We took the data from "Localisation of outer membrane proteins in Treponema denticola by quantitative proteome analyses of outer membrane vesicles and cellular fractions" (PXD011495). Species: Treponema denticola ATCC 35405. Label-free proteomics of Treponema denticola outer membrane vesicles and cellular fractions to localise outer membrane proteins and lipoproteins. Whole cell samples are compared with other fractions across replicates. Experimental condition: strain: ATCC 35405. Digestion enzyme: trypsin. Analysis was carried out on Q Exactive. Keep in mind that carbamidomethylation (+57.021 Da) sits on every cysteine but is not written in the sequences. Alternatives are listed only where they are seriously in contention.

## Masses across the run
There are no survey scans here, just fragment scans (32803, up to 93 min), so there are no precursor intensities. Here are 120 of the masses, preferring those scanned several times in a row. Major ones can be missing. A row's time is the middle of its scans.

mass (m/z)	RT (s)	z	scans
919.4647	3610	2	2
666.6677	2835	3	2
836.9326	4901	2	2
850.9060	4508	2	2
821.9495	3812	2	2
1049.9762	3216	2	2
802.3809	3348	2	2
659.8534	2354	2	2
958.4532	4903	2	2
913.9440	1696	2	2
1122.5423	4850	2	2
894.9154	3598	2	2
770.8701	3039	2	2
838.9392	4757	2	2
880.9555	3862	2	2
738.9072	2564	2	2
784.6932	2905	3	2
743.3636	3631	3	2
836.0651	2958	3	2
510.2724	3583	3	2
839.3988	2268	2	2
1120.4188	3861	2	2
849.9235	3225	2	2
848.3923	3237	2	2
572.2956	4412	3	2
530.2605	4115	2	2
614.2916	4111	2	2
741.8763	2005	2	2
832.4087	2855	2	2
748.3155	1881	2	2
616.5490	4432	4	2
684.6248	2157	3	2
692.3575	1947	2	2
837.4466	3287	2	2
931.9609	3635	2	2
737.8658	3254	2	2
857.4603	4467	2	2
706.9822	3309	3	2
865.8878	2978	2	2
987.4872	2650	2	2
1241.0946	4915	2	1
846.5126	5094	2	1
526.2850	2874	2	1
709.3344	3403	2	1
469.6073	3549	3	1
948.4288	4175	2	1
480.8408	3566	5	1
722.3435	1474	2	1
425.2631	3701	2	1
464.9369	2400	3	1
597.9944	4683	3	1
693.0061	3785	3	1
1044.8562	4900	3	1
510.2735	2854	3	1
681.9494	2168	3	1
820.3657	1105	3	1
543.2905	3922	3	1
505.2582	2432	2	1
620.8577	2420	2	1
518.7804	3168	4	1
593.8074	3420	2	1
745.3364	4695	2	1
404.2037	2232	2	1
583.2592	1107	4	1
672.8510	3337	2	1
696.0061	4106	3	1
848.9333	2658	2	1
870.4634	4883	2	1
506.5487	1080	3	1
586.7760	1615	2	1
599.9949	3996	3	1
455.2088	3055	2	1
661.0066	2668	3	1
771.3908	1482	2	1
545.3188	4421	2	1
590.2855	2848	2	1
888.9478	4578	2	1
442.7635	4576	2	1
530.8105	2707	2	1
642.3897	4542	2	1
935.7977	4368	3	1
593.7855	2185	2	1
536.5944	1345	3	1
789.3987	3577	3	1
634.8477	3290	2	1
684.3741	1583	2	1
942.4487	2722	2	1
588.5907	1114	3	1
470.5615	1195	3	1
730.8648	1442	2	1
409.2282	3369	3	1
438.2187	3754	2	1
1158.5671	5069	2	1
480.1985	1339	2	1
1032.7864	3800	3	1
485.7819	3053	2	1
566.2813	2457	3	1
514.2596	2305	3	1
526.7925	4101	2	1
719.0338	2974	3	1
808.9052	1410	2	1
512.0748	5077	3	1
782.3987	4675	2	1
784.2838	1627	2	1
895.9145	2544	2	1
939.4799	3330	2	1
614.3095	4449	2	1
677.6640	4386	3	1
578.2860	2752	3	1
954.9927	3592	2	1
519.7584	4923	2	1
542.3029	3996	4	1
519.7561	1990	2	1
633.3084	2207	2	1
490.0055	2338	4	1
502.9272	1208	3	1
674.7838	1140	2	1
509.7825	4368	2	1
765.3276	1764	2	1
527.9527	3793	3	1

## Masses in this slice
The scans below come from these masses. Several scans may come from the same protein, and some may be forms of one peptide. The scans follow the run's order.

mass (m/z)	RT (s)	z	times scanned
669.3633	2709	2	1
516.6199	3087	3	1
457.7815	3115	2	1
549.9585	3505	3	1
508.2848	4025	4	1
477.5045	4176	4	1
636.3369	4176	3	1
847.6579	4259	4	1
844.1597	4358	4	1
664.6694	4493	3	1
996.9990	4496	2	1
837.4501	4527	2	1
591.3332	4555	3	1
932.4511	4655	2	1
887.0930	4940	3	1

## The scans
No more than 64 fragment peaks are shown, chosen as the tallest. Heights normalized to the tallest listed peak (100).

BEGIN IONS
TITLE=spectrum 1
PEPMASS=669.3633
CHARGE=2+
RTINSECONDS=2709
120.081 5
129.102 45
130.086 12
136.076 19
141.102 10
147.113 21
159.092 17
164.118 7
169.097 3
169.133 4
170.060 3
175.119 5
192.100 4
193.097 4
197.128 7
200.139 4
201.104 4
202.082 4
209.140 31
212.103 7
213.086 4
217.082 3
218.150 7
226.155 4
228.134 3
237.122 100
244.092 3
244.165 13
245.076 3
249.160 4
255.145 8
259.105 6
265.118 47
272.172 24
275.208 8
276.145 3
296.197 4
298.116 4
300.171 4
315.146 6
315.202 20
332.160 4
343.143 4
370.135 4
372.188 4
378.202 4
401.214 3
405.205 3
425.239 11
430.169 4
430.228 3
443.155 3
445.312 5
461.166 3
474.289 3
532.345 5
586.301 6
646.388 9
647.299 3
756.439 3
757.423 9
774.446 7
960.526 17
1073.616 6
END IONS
Explained peaks: y1 +K (147.113) | y2 +K (275.208) | y4 +GL (445.312) | y5 +S (532.345) | y6 +N (646.388) | y7 +Q (774.446) | y8 +W (960.526) | y9 +I (1073.616) | b2 +TY (265.118) | b3 +I (378.202) | y1-H2O (129.102) | y1-NH3 (130.086) | y7-H2O (756.439) | y7-NH3 (757.423) | a2 (237.122) | internal NS (202.082) | internal NSG (259.105) | internal IW (300.171) | internal WQ (315.146) | internal NSGL (372.188) | imm. Y (136.076) | imm. W (159.092)
Best candidate: TYIWQNSGLKK
Posterior probability: 99%
Close rivals: n/a

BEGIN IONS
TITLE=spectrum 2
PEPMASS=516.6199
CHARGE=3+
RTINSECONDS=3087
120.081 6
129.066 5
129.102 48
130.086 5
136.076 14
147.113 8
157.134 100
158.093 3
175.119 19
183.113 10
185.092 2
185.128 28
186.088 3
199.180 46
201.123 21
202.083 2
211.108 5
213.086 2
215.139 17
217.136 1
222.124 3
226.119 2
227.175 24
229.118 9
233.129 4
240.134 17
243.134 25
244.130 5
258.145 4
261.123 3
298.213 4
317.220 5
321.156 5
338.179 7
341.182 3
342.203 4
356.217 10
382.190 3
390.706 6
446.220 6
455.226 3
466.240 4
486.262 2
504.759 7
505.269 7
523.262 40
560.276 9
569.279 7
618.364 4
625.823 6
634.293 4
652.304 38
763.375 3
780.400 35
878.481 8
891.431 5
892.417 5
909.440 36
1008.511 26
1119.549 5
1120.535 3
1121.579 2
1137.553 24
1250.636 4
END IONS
Explained peaks: y1 +R (175.119) | y2 +Y (338.179) | y3 +Q (466.240) | y4 +G (523.262) | y5 +E (652.304) | y6 +K (780.400) | y6 2+ (390.706) | y7 +E (909.440) | y7 2+ (455.226) | y8 +V (1008.511) | y8 2+ (504.759) | y9 +E (1137.553) | y9 2+ (569.279) | y10 +I (1250.636) | y10 2+ (625.823) | b2 +AI (185.128) | b3 +I (298.213) | y1-NH3 (158.093) | y2-NH3 (321.156) | y5-H2O (634.293) | y6-NH3 (763.375) | y6-NH3 2+ (382.190) | y7-H2O (891.431) | y7-NH3 (892.417) | y7-H2O 2+ (446.220) | y9-H2O (1119.549) | y9-NH3 (1120.535) | y9-H2O 2+ (560.276) | a2 (157.134) | internal GQ (186.088) | internal II-CO (199.180) | internal EV-CO (201.123) | internal EV-H2O (211.108) | internal IE-CO (215.139) | internal II (227.175) | internal EV (229.118) | internal EK-H2O (240.134) | internal IE (243.134) | internal EK (258.145) | internal IEV (342.203) | internal IIE (356.217) | imm. Y (136.076)
Best candidate: AIIIEVEKEGQYR
Posterior probability: 99%
Close rivals: n/a

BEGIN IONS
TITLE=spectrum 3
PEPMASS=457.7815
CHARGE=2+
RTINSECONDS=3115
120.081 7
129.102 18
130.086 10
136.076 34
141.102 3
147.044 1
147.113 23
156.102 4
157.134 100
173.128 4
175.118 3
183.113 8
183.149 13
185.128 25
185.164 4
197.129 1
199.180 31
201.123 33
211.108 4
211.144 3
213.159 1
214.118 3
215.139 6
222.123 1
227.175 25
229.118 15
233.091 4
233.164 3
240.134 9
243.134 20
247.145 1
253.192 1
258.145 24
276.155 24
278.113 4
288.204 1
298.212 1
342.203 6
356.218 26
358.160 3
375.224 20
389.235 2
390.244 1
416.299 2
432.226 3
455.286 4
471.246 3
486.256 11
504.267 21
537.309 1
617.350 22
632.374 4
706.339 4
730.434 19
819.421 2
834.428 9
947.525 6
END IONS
Relative to scan 2, this peptide measures about 633.29 Da lighter. Recurring here: that scan's b2 and b3. Moved by the same mass: that scan's y6 to 147.113 (y1 here), y7 to 276.155 (y2 here), y8 to 375.224 (y3 here), y9 to 504.267 (y4 here), y10 to 617.350 (y5 here).
Explained peaks: y1 +K (147.113) | y2 +E (276.155) | y3 +V (375.224) | y4 +E (504.267) | y5 +I (617.350) | y6 +I (730.434) | b2 +AI (185.128) | b3 +I (298.212) | y1-H2O (129.102) | y1-NH3 (130.086) | y2-H2O (258.145) | y4-H2O (486.256) | a2 (157.134) | internal II-CO (199.180) | internal EV-CO (201.123) | internal EV-H2O (211.108) | internal IE-CO (215.139) | internal II (227.175) | internal EV (229.118) | internal IE (243.134) | internal IEV (342.203) | internal IIE (356.218) | internal EVE (358.160) | internal IIEV (455.286) | internal IEVE (471.246)
Best candidate: AIIIEVEK
Posterior probability: 99%
Close rivals: n/a

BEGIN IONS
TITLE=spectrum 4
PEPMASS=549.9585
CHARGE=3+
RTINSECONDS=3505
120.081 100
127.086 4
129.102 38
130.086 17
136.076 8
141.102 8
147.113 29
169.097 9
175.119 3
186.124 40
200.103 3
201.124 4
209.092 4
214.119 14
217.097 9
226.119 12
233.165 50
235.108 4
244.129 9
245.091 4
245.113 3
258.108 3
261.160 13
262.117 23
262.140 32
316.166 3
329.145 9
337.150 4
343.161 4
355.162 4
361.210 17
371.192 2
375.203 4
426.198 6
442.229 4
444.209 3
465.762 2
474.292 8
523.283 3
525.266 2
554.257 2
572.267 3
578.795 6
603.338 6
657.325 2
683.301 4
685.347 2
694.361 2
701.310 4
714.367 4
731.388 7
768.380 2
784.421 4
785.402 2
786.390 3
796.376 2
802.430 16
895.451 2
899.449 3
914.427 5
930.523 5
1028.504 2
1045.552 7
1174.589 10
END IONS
Explained peaks: y1 +K (147.113) | y2 +D (262.140) | y3 +V (361.210) | y4 +I (474.292) | y5 +E (603.338) | y6 +Q (731.388) | y7 +A (802.430) | y8 +K (930.523) | y8 2+ (465.762) | y9 +D (1045.552) | y9 2+ (523.283) | y12 2+ +NVE (694.361) | b2 +IF (261.160) | b3 +N (375.203) | b10 (1174.589) | y1-H2O (129.102) | y1-NH3 (130.086) | y2-H2O (244.129) | y2-NH3 (245.113) | y6-NH3 (714.367) | y7-H2O (784.421) | y7-NH3 (785.402) | b6-NH3 (701.310) | b9-NH3 (1028.504) | b12-NH3 2+ (685.347) | a2 (233.165) | internal NV-CO (186.124) | internal AQ (200.103) | internal NV (214.119) | internal QE (258.108) | internal FN (262.117) | internal AQE (329.145) | internal NVE (343.161) | internal QEI (371.192) | internal AQEI (442.229) | internal EDKA (444.209) | imm. F (120.081)
Best candidate: IFNVEDKAQEIVDK
Posterior probability: 99%
Close rivals: n/a

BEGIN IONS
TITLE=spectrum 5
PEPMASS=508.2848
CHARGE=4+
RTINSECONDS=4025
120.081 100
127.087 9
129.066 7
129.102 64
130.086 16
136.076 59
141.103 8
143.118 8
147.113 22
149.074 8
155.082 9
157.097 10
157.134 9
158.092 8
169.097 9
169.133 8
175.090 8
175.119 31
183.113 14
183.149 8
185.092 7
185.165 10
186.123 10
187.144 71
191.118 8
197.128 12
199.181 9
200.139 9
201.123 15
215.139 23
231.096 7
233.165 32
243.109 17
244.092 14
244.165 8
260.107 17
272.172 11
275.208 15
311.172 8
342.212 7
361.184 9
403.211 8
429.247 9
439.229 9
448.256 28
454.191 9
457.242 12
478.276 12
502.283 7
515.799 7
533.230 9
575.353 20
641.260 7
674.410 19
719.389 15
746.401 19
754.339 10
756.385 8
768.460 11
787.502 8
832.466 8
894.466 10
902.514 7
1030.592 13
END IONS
Explained peaks: y1 +K (147.113) | y2 +K (275.208) | y5 +GKD (575.353) | y6 +V (674.410) | y7 +L (787.502) | y10 +GAD (1030.592) | y10 2+ (515.799) | b2 +TI (215.139) | b5 +GGQ (457.242) | y1-H2O (129.102) | y1-NH3 (130.086) | y9-H2O 2+ (478.276) | b2-H2O (197.128) | b4-H2O (311.172) | b5-H2O (439.229) | a2 (187.144) | a3 (244.165) | a5 (429.247) | internal GGQ (243.109) | internal GAD (244.092)
Best candidate: TIGGQIAMQVGADLVGKDKK as its M+1 isotope
Posterior probability: 90%
Close rivals: n/a

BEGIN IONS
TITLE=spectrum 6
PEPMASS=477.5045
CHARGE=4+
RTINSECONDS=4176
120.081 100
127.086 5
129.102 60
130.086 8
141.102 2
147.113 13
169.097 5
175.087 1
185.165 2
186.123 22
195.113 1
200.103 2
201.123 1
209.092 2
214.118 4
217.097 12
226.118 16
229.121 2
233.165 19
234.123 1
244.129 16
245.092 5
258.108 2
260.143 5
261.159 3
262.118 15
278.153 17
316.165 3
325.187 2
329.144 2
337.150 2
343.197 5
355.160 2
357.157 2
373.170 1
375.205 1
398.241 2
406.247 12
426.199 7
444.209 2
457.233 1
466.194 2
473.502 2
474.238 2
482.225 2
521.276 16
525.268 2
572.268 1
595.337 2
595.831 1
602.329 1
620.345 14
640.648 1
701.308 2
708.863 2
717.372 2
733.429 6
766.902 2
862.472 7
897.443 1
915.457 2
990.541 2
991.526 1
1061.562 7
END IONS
Compared with scan 4, the neutral mass is about 259.14 Da heavier. The peaks in common include that scan's b2, b3 and y1. Shifted by that mass: scan 4's y2 to 521.276 (y4 here), y3 to 620.345 (y5 here), y4 to 733.429 (y6 here), y5 to 862.472 (y7 here), y6 to 990.541 (y8 here).
Explained peaks: y1 +K (147.113) | y2 +M (278.153) | y3 +K (406.247) | y4 +D (521.276) | y5 +V (620.345) | y6 +I (733.429) | y7 +E (862.472) | y8 +Q (990.541) | y9 +A (1061.562) | y10 2+ +K (595.337) | y12 2+ +ED (717.372) | y13 2+ +V (766.902) | b2 +IF (261.159) | b3 +N (375.205) | y1-H2O (129.102) | y1-NH3 (130.086) | y2-H2O (260.143) | y3-NH3 2+ (195.113) | y5-H2O (602.329) | y12-NH3 2+ (708.863) | b6-NH3 (701.308) | a2 (233.165) | internal NV-CO (186.123) | internal AQ (200.103) | internal VE-CO (201.123) | internal NV (214.118) | internal VE (229.121) | internal FN-CO (234.123) | internal DK (244.129) | internal QE (258.108) | internal FN (262.118) | internal AQE (329.144) | internal VDK (343.197) | internal EDK-H2O (355.160) | internal EDK (373.170) | internal EDKA (444.209) | internal EIVD (457.233) | internal VDKM (474.238) | imm. F (120.081)
Best candidate: IFNVEDKAQEIVDKMK
Posterior probability: 99%
Close rivals: n/a

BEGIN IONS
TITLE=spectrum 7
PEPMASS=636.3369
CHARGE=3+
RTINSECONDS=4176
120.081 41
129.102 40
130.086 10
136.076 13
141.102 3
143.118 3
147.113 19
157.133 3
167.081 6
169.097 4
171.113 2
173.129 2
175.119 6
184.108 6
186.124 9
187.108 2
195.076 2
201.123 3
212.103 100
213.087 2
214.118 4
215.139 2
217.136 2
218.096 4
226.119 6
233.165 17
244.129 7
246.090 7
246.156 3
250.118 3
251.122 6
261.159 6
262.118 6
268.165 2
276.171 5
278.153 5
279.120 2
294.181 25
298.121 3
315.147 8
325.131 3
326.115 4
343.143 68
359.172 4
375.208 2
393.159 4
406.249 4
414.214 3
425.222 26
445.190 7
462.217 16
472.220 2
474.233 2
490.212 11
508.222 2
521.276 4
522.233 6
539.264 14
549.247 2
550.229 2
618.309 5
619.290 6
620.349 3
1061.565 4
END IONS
Same neutral mass as scan 6, at another charge and at about the same time. Recurring here: that scan's b2, b3, y1, y2, y3, y4, y5 and y9.
Explained peaks: y1 +K (147.113) | y2 +M (278.153) | y3 +K (406.249) | y4 +D (521.276) | y5 +V (620.349) | y9 (1061.565) | b2 +IF (261.159) | b3 +N (375.208) | y1-H2O (129.102) | y1-NH3 (130.086) | a2 (233.165) | imm. F (120.081)
Best candidate: IFNVEDKAQEIVDKMK
Posterior probability: 99%
Close rivals: n/a

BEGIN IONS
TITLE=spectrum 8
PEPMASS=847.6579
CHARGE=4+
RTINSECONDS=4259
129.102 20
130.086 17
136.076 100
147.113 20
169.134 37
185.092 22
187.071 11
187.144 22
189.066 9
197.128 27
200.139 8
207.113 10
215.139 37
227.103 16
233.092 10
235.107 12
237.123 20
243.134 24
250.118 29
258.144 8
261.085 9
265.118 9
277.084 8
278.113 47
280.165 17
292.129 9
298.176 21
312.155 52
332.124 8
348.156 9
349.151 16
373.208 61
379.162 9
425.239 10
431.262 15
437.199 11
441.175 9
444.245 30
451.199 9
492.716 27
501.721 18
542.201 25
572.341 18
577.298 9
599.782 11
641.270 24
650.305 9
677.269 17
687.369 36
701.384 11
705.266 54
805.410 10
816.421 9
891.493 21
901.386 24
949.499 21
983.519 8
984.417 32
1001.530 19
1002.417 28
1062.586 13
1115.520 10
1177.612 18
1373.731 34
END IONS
Explained peaks: y1 +K (147.113) | y3 +PE (373.208) | y4 +A (444.245) | y5 +K (572.341) | y6 +E (701.384) | y8 +TF (949.499) | y9 +L (1062.586) | y10 +D (1177.612) | y12 +PV (1373.731) | y12 2+ (687.369) | b2 +M[Oxidation]E (277.084) | b5 +GAH (542.201) | b6 +Y (705.266) | b8 +PV (901.386) | b8 2+ (451.199) | b9 2+ +T (501.721) | b10 +I (1115.520) | y1-H2O (129.102) | y1-NH3 (130.086) | y2-H2O (258.144) | b6-CH4SO (641.270) | b9-H2O (984.417) | b9-H2O 2+ (492.716) | b11-H2O 2+ (599.782) | b12-H2O 2+ (650.305) | a6 (677.269) | internal PV-CO (169.134) | internal EG (187.071) | internal TI-CO (187.144) | internal PV (197.128) | internal KA (200.139) | internal YA-CO (207.113) | internal TI (215.139) | internal EP (227.103) | internal YA (235.107) | internal TY-CO (237.123) | internal YN-CO (250.118) | internal TY (265.118) | internal YN (278.113) | internal PVT-H2O (280.165) | internal YAG (292.129) | internal PVT (298.176) | internal PVD (312.155) | internal NYA (349.151) | internal TYN (379.162) | internal PVDL (425.239) | internal YNY (441.175) | imm. Y (136.076)
Best candidate: M[Oxidation]EGAHYPVTITTYNYAGEPVDLTFEKAPEK
Posterior probability: 99%
Close rivals: n/a

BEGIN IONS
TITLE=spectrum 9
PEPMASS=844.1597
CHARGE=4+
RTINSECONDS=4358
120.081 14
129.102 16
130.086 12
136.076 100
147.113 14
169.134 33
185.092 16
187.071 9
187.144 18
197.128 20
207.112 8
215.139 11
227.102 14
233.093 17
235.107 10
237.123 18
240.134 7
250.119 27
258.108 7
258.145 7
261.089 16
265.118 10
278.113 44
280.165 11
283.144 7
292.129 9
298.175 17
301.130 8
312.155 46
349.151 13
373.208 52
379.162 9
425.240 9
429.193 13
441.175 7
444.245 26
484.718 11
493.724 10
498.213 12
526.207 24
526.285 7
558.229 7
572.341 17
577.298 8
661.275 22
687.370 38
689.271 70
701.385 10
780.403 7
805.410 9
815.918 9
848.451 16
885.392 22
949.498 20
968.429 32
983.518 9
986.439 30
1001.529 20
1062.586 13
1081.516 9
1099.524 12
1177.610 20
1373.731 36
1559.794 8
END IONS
Explained peaks: y1 +K (147.113) | y3 +PE (373.208) | y4 +A (444.245) | y5 +K (572.341) | y6 +E (701.385) | y7 +F (848.451) | y8 +T (949.498) | y9 +L (1062.586) | y10 +D (1177.610) | y12 +PV (1373.731) | y12 2+ (687.370) | y14 +GE (1559.794) | y14 2+ (780.403) | y15 2+ +A (815.918) | b2 +ME (261.089) | b5 +GAH (526.207) | b6 +Y (689.271) | b8 +PV (885.392) | b9 +T (986.439) | b9 2+ (493.724) | b10 +I (1099.524) | y1-H2O (129.102) | y1-NH3 (130.086) | y2-H2O (258.145) | b9-H2O (968.429) | b9-H2O 2+ (484.718) | b10-H2O (1081.516) | a2 (233.093) | a5 (498.213) | a6 (661.275) | internal PV-CO (169.134) | internal EG (187.071) | internal TI-CO (187.144) | internal PV (197.128) | internal YA-CO (207.112) | internal TI (215.139) | internal EP (227.102) | internal YA (235.107) | internal TY-CO (237.123) | internal YN-CO (250.119) | internal EGA (258.108) | internal TY (265.118) | internal YN (278.113) | internal PVT-H2O (280.165) | internal YAG (292.129) | internal PVT (298.175) | internal HY (301.130) | internal PVD (312.155) | internal NYA (349.151) | internal TYN (379.162) | internal PVDL (425.240) | internal YNY (441.175) | internal PVDLT (526.285) | imm. F (120.081) | imm. Y (136.076)
Best candidate: MEGAHYPVTITTYNYAGEPVDLTFEKAPEK as its M+2 isotope
Posterior probability: 95%
Close rivals: n/a

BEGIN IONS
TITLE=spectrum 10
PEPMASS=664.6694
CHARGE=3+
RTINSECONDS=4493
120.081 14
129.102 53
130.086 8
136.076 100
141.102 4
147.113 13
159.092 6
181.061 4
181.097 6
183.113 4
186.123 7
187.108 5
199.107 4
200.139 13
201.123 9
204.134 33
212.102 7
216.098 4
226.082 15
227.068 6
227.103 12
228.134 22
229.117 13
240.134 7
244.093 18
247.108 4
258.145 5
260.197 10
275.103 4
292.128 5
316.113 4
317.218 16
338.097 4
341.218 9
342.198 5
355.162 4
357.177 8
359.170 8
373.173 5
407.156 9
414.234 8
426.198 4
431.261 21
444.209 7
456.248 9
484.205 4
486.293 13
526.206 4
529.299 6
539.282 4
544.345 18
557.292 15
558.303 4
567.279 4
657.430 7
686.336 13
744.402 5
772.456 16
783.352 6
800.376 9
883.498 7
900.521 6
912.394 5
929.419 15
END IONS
Explained peaks: y1 +K (147.113) | y2 +G (204.134) | y3 +I (317.218) | y4 +N (431.261) | y5 +L (544.345) | y6 +I (657.430) | y7 +D (772.456) | y8 +Q (900.521) | b2 +KE (258.145) | b3 +D (373.173) | b4 +A (444.209) | b5 +L (557.292) | b6 +E (686.336) | b7 +N (800.376) | b8 +E (929.419) | y1-H2O (129.102) | y1-NH3 (130.086) | y2-H2O (186.123) | y2-NH3 (187.108) | y4-NH3 (414.234) | b2-H2O (240.134) | b3-H2O (355.162) | b4-H2O (426.198) | b5-H2O (539.282) | b7-NH3 (783.352) | b8-NH3 (912.394) | a5 (529.299) | internal LN-CO (200.139) | internal DI-CO (201.123) | internal EN-CO (216.098) | internal EN-H2O (226.082) | internal LN (228.134) | internal DI (229.117) | internal EN (244.093) | internal YQ (292.128) | internal EDA (316.113) | internal ILN (341.218) | internal LEN (357.177) | internal NEY (407.156) | internal DILN (456.248) | imm. Y (136.076)
Best candidate: KEDALENEYQDILNIGK
Posterior probability: 99%
Close rivals: n/a

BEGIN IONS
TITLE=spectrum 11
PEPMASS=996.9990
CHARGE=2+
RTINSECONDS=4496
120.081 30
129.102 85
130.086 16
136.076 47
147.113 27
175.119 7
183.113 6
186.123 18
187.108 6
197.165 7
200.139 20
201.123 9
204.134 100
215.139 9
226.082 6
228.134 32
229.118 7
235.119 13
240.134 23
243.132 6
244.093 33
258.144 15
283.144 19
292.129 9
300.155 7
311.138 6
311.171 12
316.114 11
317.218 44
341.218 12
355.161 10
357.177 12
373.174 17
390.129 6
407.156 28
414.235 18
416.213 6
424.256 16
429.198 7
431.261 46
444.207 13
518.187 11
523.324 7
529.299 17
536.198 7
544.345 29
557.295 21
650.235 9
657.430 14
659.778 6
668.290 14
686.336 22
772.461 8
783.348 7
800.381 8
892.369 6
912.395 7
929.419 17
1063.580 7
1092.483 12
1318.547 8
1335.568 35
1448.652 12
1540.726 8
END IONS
Explained peaks: y1 +K (147.113) | y2 +G (204.134) | y3 +I (317.218) | y4 +N (431.261) | y5 +L (544.345) | y6 +I (657.430) | y7 +D (772.461) | y9 +YQ (1063.580) | b2 +KE (258.144) | b3 +D (373.174) | b4 +A (444.207) | b5 +L (557.295) | b6 +E (686.336) | b7 +N (800.381) | b8 +E (929.419) | b9 +Y (1092.483) | b11 +QD (1335.568) | b11 2+ (668.290) | b12 +I (1448.652) | y1-H2O (129.102) | y1-NH3 (130.086) | y2-H2O (186.123) | y2-NH3 (187.108) | y4-NH3 (414.235) | b2-H2O (240.134) | b3-H2O (355.161) | b7-NH3 (783.348) | b8-NH3 (912.395) | b11-NH3 (1318.547) | b11-NH3 2+ (659.778) | a4 (416.213) | a5 (529.299) | internal LN-CO (200.139) | internal DI-CO (201.123) | internal LE-CO (215.139) | internal EN-H2O (226.082) | internal LN (228.134) | internal DI (229.118) | internal LE (243.132) | internal EN (244.093) | internal YQ (292.129) | internal DAL (300.155) | internal EDA (316.114) | internal ILN (341.218) | internal LEN (357.177) | internal NEY (407.156) | internal EDAL (429.198) | internal ENEY (536.198) | imm. Y (136.076)
Best candidate: KEDALENEYQDILNIGK as its M+1 isotope
Posterior probability: 99%
Close rivals: n/a

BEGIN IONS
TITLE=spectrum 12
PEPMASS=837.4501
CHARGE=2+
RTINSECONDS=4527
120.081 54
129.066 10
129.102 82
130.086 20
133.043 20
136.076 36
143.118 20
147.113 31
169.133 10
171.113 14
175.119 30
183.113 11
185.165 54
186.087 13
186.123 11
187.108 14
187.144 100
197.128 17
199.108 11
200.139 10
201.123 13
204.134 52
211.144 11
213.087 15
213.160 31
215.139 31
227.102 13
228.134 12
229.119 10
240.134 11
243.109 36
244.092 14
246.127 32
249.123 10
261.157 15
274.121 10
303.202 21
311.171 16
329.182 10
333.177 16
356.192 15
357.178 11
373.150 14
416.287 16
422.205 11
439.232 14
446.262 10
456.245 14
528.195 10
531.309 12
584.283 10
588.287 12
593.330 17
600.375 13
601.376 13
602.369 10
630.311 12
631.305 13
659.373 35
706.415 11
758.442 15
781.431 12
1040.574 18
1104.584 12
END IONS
Explained peaks: y1 +K (147.113) | y2 +G (204.134) | y3 +V (303.202) | y4 +L (416.287) | y5 +D (531.309) | y7 +GA (659.373) | y8 +V (758.442) | b2 +TI (215.139) | b4 +GG (329.182) | y1-H2O (129.102) | y1-NH3 (130.086) | y2-H2O (186.123) | y2-NH3 (187.108) | y11-CH4SO (1040.574) | b2-H2O (197.128) | b4-H2O (311.171) | b5-H2O (439.232) | a2 (187.144) | internal IGG (228.134) | internal GGQ (243.109) | internal GAD (244.092) | internal IGGQ (356.192) | internal GADL (357.178)
Best candidate: TIGGQIAM[Oxidation]QVGADLVGK
Posterior probability: 99%
Close rivals: n/a

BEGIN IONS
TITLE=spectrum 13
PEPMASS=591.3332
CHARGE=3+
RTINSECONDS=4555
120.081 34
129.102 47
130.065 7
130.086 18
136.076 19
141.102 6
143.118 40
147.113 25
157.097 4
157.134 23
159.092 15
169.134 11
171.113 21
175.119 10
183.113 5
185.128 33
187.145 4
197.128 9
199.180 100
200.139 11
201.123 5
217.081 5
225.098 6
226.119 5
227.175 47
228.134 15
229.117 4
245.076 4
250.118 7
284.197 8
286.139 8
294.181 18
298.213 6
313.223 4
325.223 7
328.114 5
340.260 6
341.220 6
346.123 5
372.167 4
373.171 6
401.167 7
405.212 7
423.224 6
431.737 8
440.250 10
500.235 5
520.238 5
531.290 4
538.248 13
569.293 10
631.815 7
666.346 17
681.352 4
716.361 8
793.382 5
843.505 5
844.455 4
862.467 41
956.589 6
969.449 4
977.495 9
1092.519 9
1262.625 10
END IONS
Explained peaks: y1 +K (147.113) | y2 +F (294.181) | y3 +E (423.224) | y4 +D (538.248) | y5 +K (666.346) | y7 +PV (862.467) | y7 2+ (431.737) | y8 +D (977.495) | y9 +D (1092.519) | y11 +GL (1262.625) | y11 2+ (631.815) | y12 2+ +V (681.352) | b2 +LI (227.175) | b3 +L (340.260) | y1-H2O (129.102) | y1-NH3 (130.086) | y3-H2O (405.212) | y4-H2O (520.238) | y7-H2O (844.455) | a2 (199.180) | internal AV-CO (143.118) | internal VG (157.097) | internal LA-CO (157.134) | internal PV-CO (169.134) | internal AV (171.113) | internal LA (185.128) | internal PV (197.128) | internal LD-CO (201.123) | internal DE-CO (217.081) | internal AVG (228.134) | internal LD (229.117) | internal DE (245.076) | internal LAV (284.197) | internal GLD (286.139) | internal ILA (298.213) | internal PVK (325.223) | internal DDP (328.114) | internal LAVG (341.220) | internal KDE (373.171) | internal GLDD (401.167) | internal DPVK (440.250) | internal PVKDE (569.293) | internal PVKDEF (716.361) | imm. F (120.081)
Best candidate: LILAVGLDDPVKDEFK
Posterior probability: 99%
Close rivals: n/a

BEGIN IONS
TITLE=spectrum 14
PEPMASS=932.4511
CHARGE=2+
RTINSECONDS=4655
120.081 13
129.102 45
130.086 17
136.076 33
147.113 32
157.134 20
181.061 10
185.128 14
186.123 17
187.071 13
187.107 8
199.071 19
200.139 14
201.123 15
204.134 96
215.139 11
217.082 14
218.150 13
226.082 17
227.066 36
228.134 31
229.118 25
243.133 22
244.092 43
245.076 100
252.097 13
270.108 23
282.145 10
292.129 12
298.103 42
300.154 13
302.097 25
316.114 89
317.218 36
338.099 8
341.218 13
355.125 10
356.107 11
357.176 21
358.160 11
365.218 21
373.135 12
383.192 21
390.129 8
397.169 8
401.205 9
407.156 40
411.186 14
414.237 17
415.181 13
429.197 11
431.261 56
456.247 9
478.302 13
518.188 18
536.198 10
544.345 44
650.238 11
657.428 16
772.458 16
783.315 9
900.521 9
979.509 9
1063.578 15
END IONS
Compared with scan 10, this peptide measures about 128.10 Da lighter. Shared peaks include scan 10's y1, y2, y3, y4, y5, y6, y7 and y8. Moved by the same mass: scan 10's b3 to 245.076 (b2 here), b4 to 316.114 (b3 here), b5 to 429.197 (b4 here).
Explained peaks: y1 +K (147.113) | y2 +G (204.134) | y3 +I (317.218) | y4 +N (431.261) | y5 +L (544.345) | y6 +I (657.428) | y7 +D (772.458) | y8 +Q (900.521) | y9 +Y (1063.578) | b2 +ED (245.076) | b3 +A (316.114) | b4 +L (429.197) | y1-H2O (129.102) | y1-NH3 (130.086) | y2-H2O (186.123) | y2-NH3 (187.107) | y4-NH3 (414.237) | b2-H2O (227.066) | b3-H2O (298.103) | b4-H2O (411.186) | b7-H2O (783.315) | a2 (217.082) | a4 (401.205) | internal AL-CO (157.134) | internal AL (185.128) | internal DA (187.071) | internal LN-CO (200.139) | internal LE-CO (215.139) | internal EN-H2O (226.082) | internal LN (228.134) | internal LE (243.133) | internal EN (244.092) | internal YQ (292.129) | internal DAL (300.154) | internal ILN (341.218) | internal ENE-H2O (355.125) | internal ENE (373.135) | internal NEY (407.156) | internal DILN (456.247) | internal ENEY (536.198) | imm. Y (136.076)
Best candidate: EDALENEYQDILNIGK
Posterior probability: 99%
Close rivals: n/a
Apparently also in the isolation window: IDQGLDELSDGEIIFAK (2+, m/z 931.97): y2 (218.150) | b2 (229.118) | b3 (357.176) | y3 (365.218) | y4 (478.302) | y9 (979.509)

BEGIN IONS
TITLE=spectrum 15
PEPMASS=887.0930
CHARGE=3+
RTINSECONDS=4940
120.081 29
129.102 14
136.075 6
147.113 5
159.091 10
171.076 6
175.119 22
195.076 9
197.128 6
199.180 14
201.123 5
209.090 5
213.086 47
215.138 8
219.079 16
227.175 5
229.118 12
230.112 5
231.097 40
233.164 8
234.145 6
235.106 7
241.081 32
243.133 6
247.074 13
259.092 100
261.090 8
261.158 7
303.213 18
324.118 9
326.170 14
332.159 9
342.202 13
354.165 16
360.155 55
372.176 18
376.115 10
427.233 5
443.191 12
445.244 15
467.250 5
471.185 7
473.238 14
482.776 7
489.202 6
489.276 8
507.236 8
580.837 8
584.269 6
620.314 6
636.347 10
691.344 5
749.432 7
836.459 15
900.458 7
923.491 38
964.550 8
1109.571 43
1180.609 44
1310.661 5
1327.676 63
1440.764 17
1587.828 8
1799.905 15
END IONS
Explained peaks: y1 +R (175.119) | y2 +K (303.213) | y4 +GE (489.276) | y5 +F (636.347) | y6 +L (749.432) | y7 +S (836.459) | y8 +S (923.491) | y9 +W (1109.571) | y10 +A (1180.609) | y11 +F (1327.676) | y12 +I (1440.764) | y13 +F (1587.828) | y15 +PD (1799.905) | y15 2+ (900.458) | b2 +EE (259.092) | b3 +I (372.176) | y11-NH3 (1310.661) | b2-H2O (241.081) | b3-H2O (354.165) | b4-H2O (467.250) | a2 (231.097) | internal II-CO (199.180) | internal SL (201.123) | internal PD (213.086) | internal EI-CO (215.138) | internal DM-CO (219.079) | internal II (227.175) | internal ID (229.118) | internal FI-CO (233.164) | internal EI (243.133) | internal DM (247.074) | internal ME (261.090) | internal FI (261.158) | internal IID (342.202) | internal PDF (360.155) | internal DME (376.115) | internal IIDM (473.238) | internal IDME (489.202) | internal PDFIFA (691.344) | imm. F (120.081) | imm. W (159.091)
Best candidate: EEIIDMEPDFIFAWSSLFGEKR
Posterior probability: 99%
Close rivals: n/a

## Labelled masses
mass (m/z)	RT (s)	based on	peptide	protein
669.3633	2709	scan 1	TYIWQNSGLKK	Iron compound ABC transporter, periplasmic iron compound-binding protein, putative (Q73PN9)
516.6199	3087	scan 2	AIIIEVEKEGQYR	Iron compound ABC transporter, periplasmic iron compound-binding protein, putative (Q73PN9)
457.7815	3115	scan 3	AIIIEVEK	Iron compound ABC transporter, periplasmic iron compound-binding protein, putative (Q73PN9)
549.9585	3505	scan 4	IFNVEDKAQEIVDK	Iron compound ABC transporter, periplasmic iron compound-binding protein, putative (Q73PN9)
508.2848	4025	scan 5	TIGGQIAMQVGADLVGKDKK as its M+1 isotope	Iron compound ABC transporter, periplasmic iron compound-binding protein, putative (Q73PN9)
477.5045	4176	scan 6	IFNVEDKAQEIVDKMK	Iron compound ABC transporter, periplasmic iron compound-binding protein, putative (Q73PN9)
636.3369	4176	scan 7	IFNVEDKAQEIVDKMK	Iron compound ABC transporter, periplasmic iron compound-binding protein, putative (Q73PN9)
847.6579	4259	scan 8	M[Oxidation]EGAHYPVTITTYNYAGEPVDLTFEKAPEK	Iron compound ABC transporter, periplasmic iron compound-binding protein, putative (Q73PN9)
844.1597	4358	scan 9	MEGAHYPVTITTYNYAGEPVDLTFEKAPEK as its M+2 isotope	Iron compound ABC transporter, periplasmic iron compound-binding protein, putative (Q73PN9)
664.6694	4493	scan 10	KEDALENEYQDILNIGK	Iron compound ABC transporter, periplasmic iron compound-binding protein, putative (Q73PN9)
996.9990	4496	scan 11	KEDALENEYQDILNIGK as its M+1 isotope	Iron compound ABC transporter, periplasmic iron compound-binding protein, putative (Q73PN9)
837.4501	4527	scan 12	TIGGQIAM[Oxidation]QVGADLVGK	Iron compound ABC transporter, periplasmic iron compound-binding protein, putative (Q73PN9)
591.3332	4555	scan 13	LILAVGLDDPVKDEFK	Iron compound ABC transporter, periplasmic iron compound-binding protein, putative (Q73PN9)
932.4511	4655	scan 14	EDALENEYQDILNIGK	Iron compound ABC transporter, periplasmic iron compound-binding protein, putative (Q73PN9)
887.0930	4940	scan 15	EEIIDMEPDFIFAWSSLFGEKR	Iron compound ABC transporter, periplasmic iron compound-binding protein, putative (Q73PN9)

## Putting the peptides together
- Scans 1, 2, 3, 4, 5, 6, 7, 8, 9, 10, 11, 12, 13, 14 and 15: 12 peptides of Iron compound ABC transporter, periplasmic iron compound-binding protein, putative (TDE_0758, Q73PN9). These scans cover residues 38-67, 88-103, 119-140, 154-196, 214-226 and 232-251 of its 331 residues.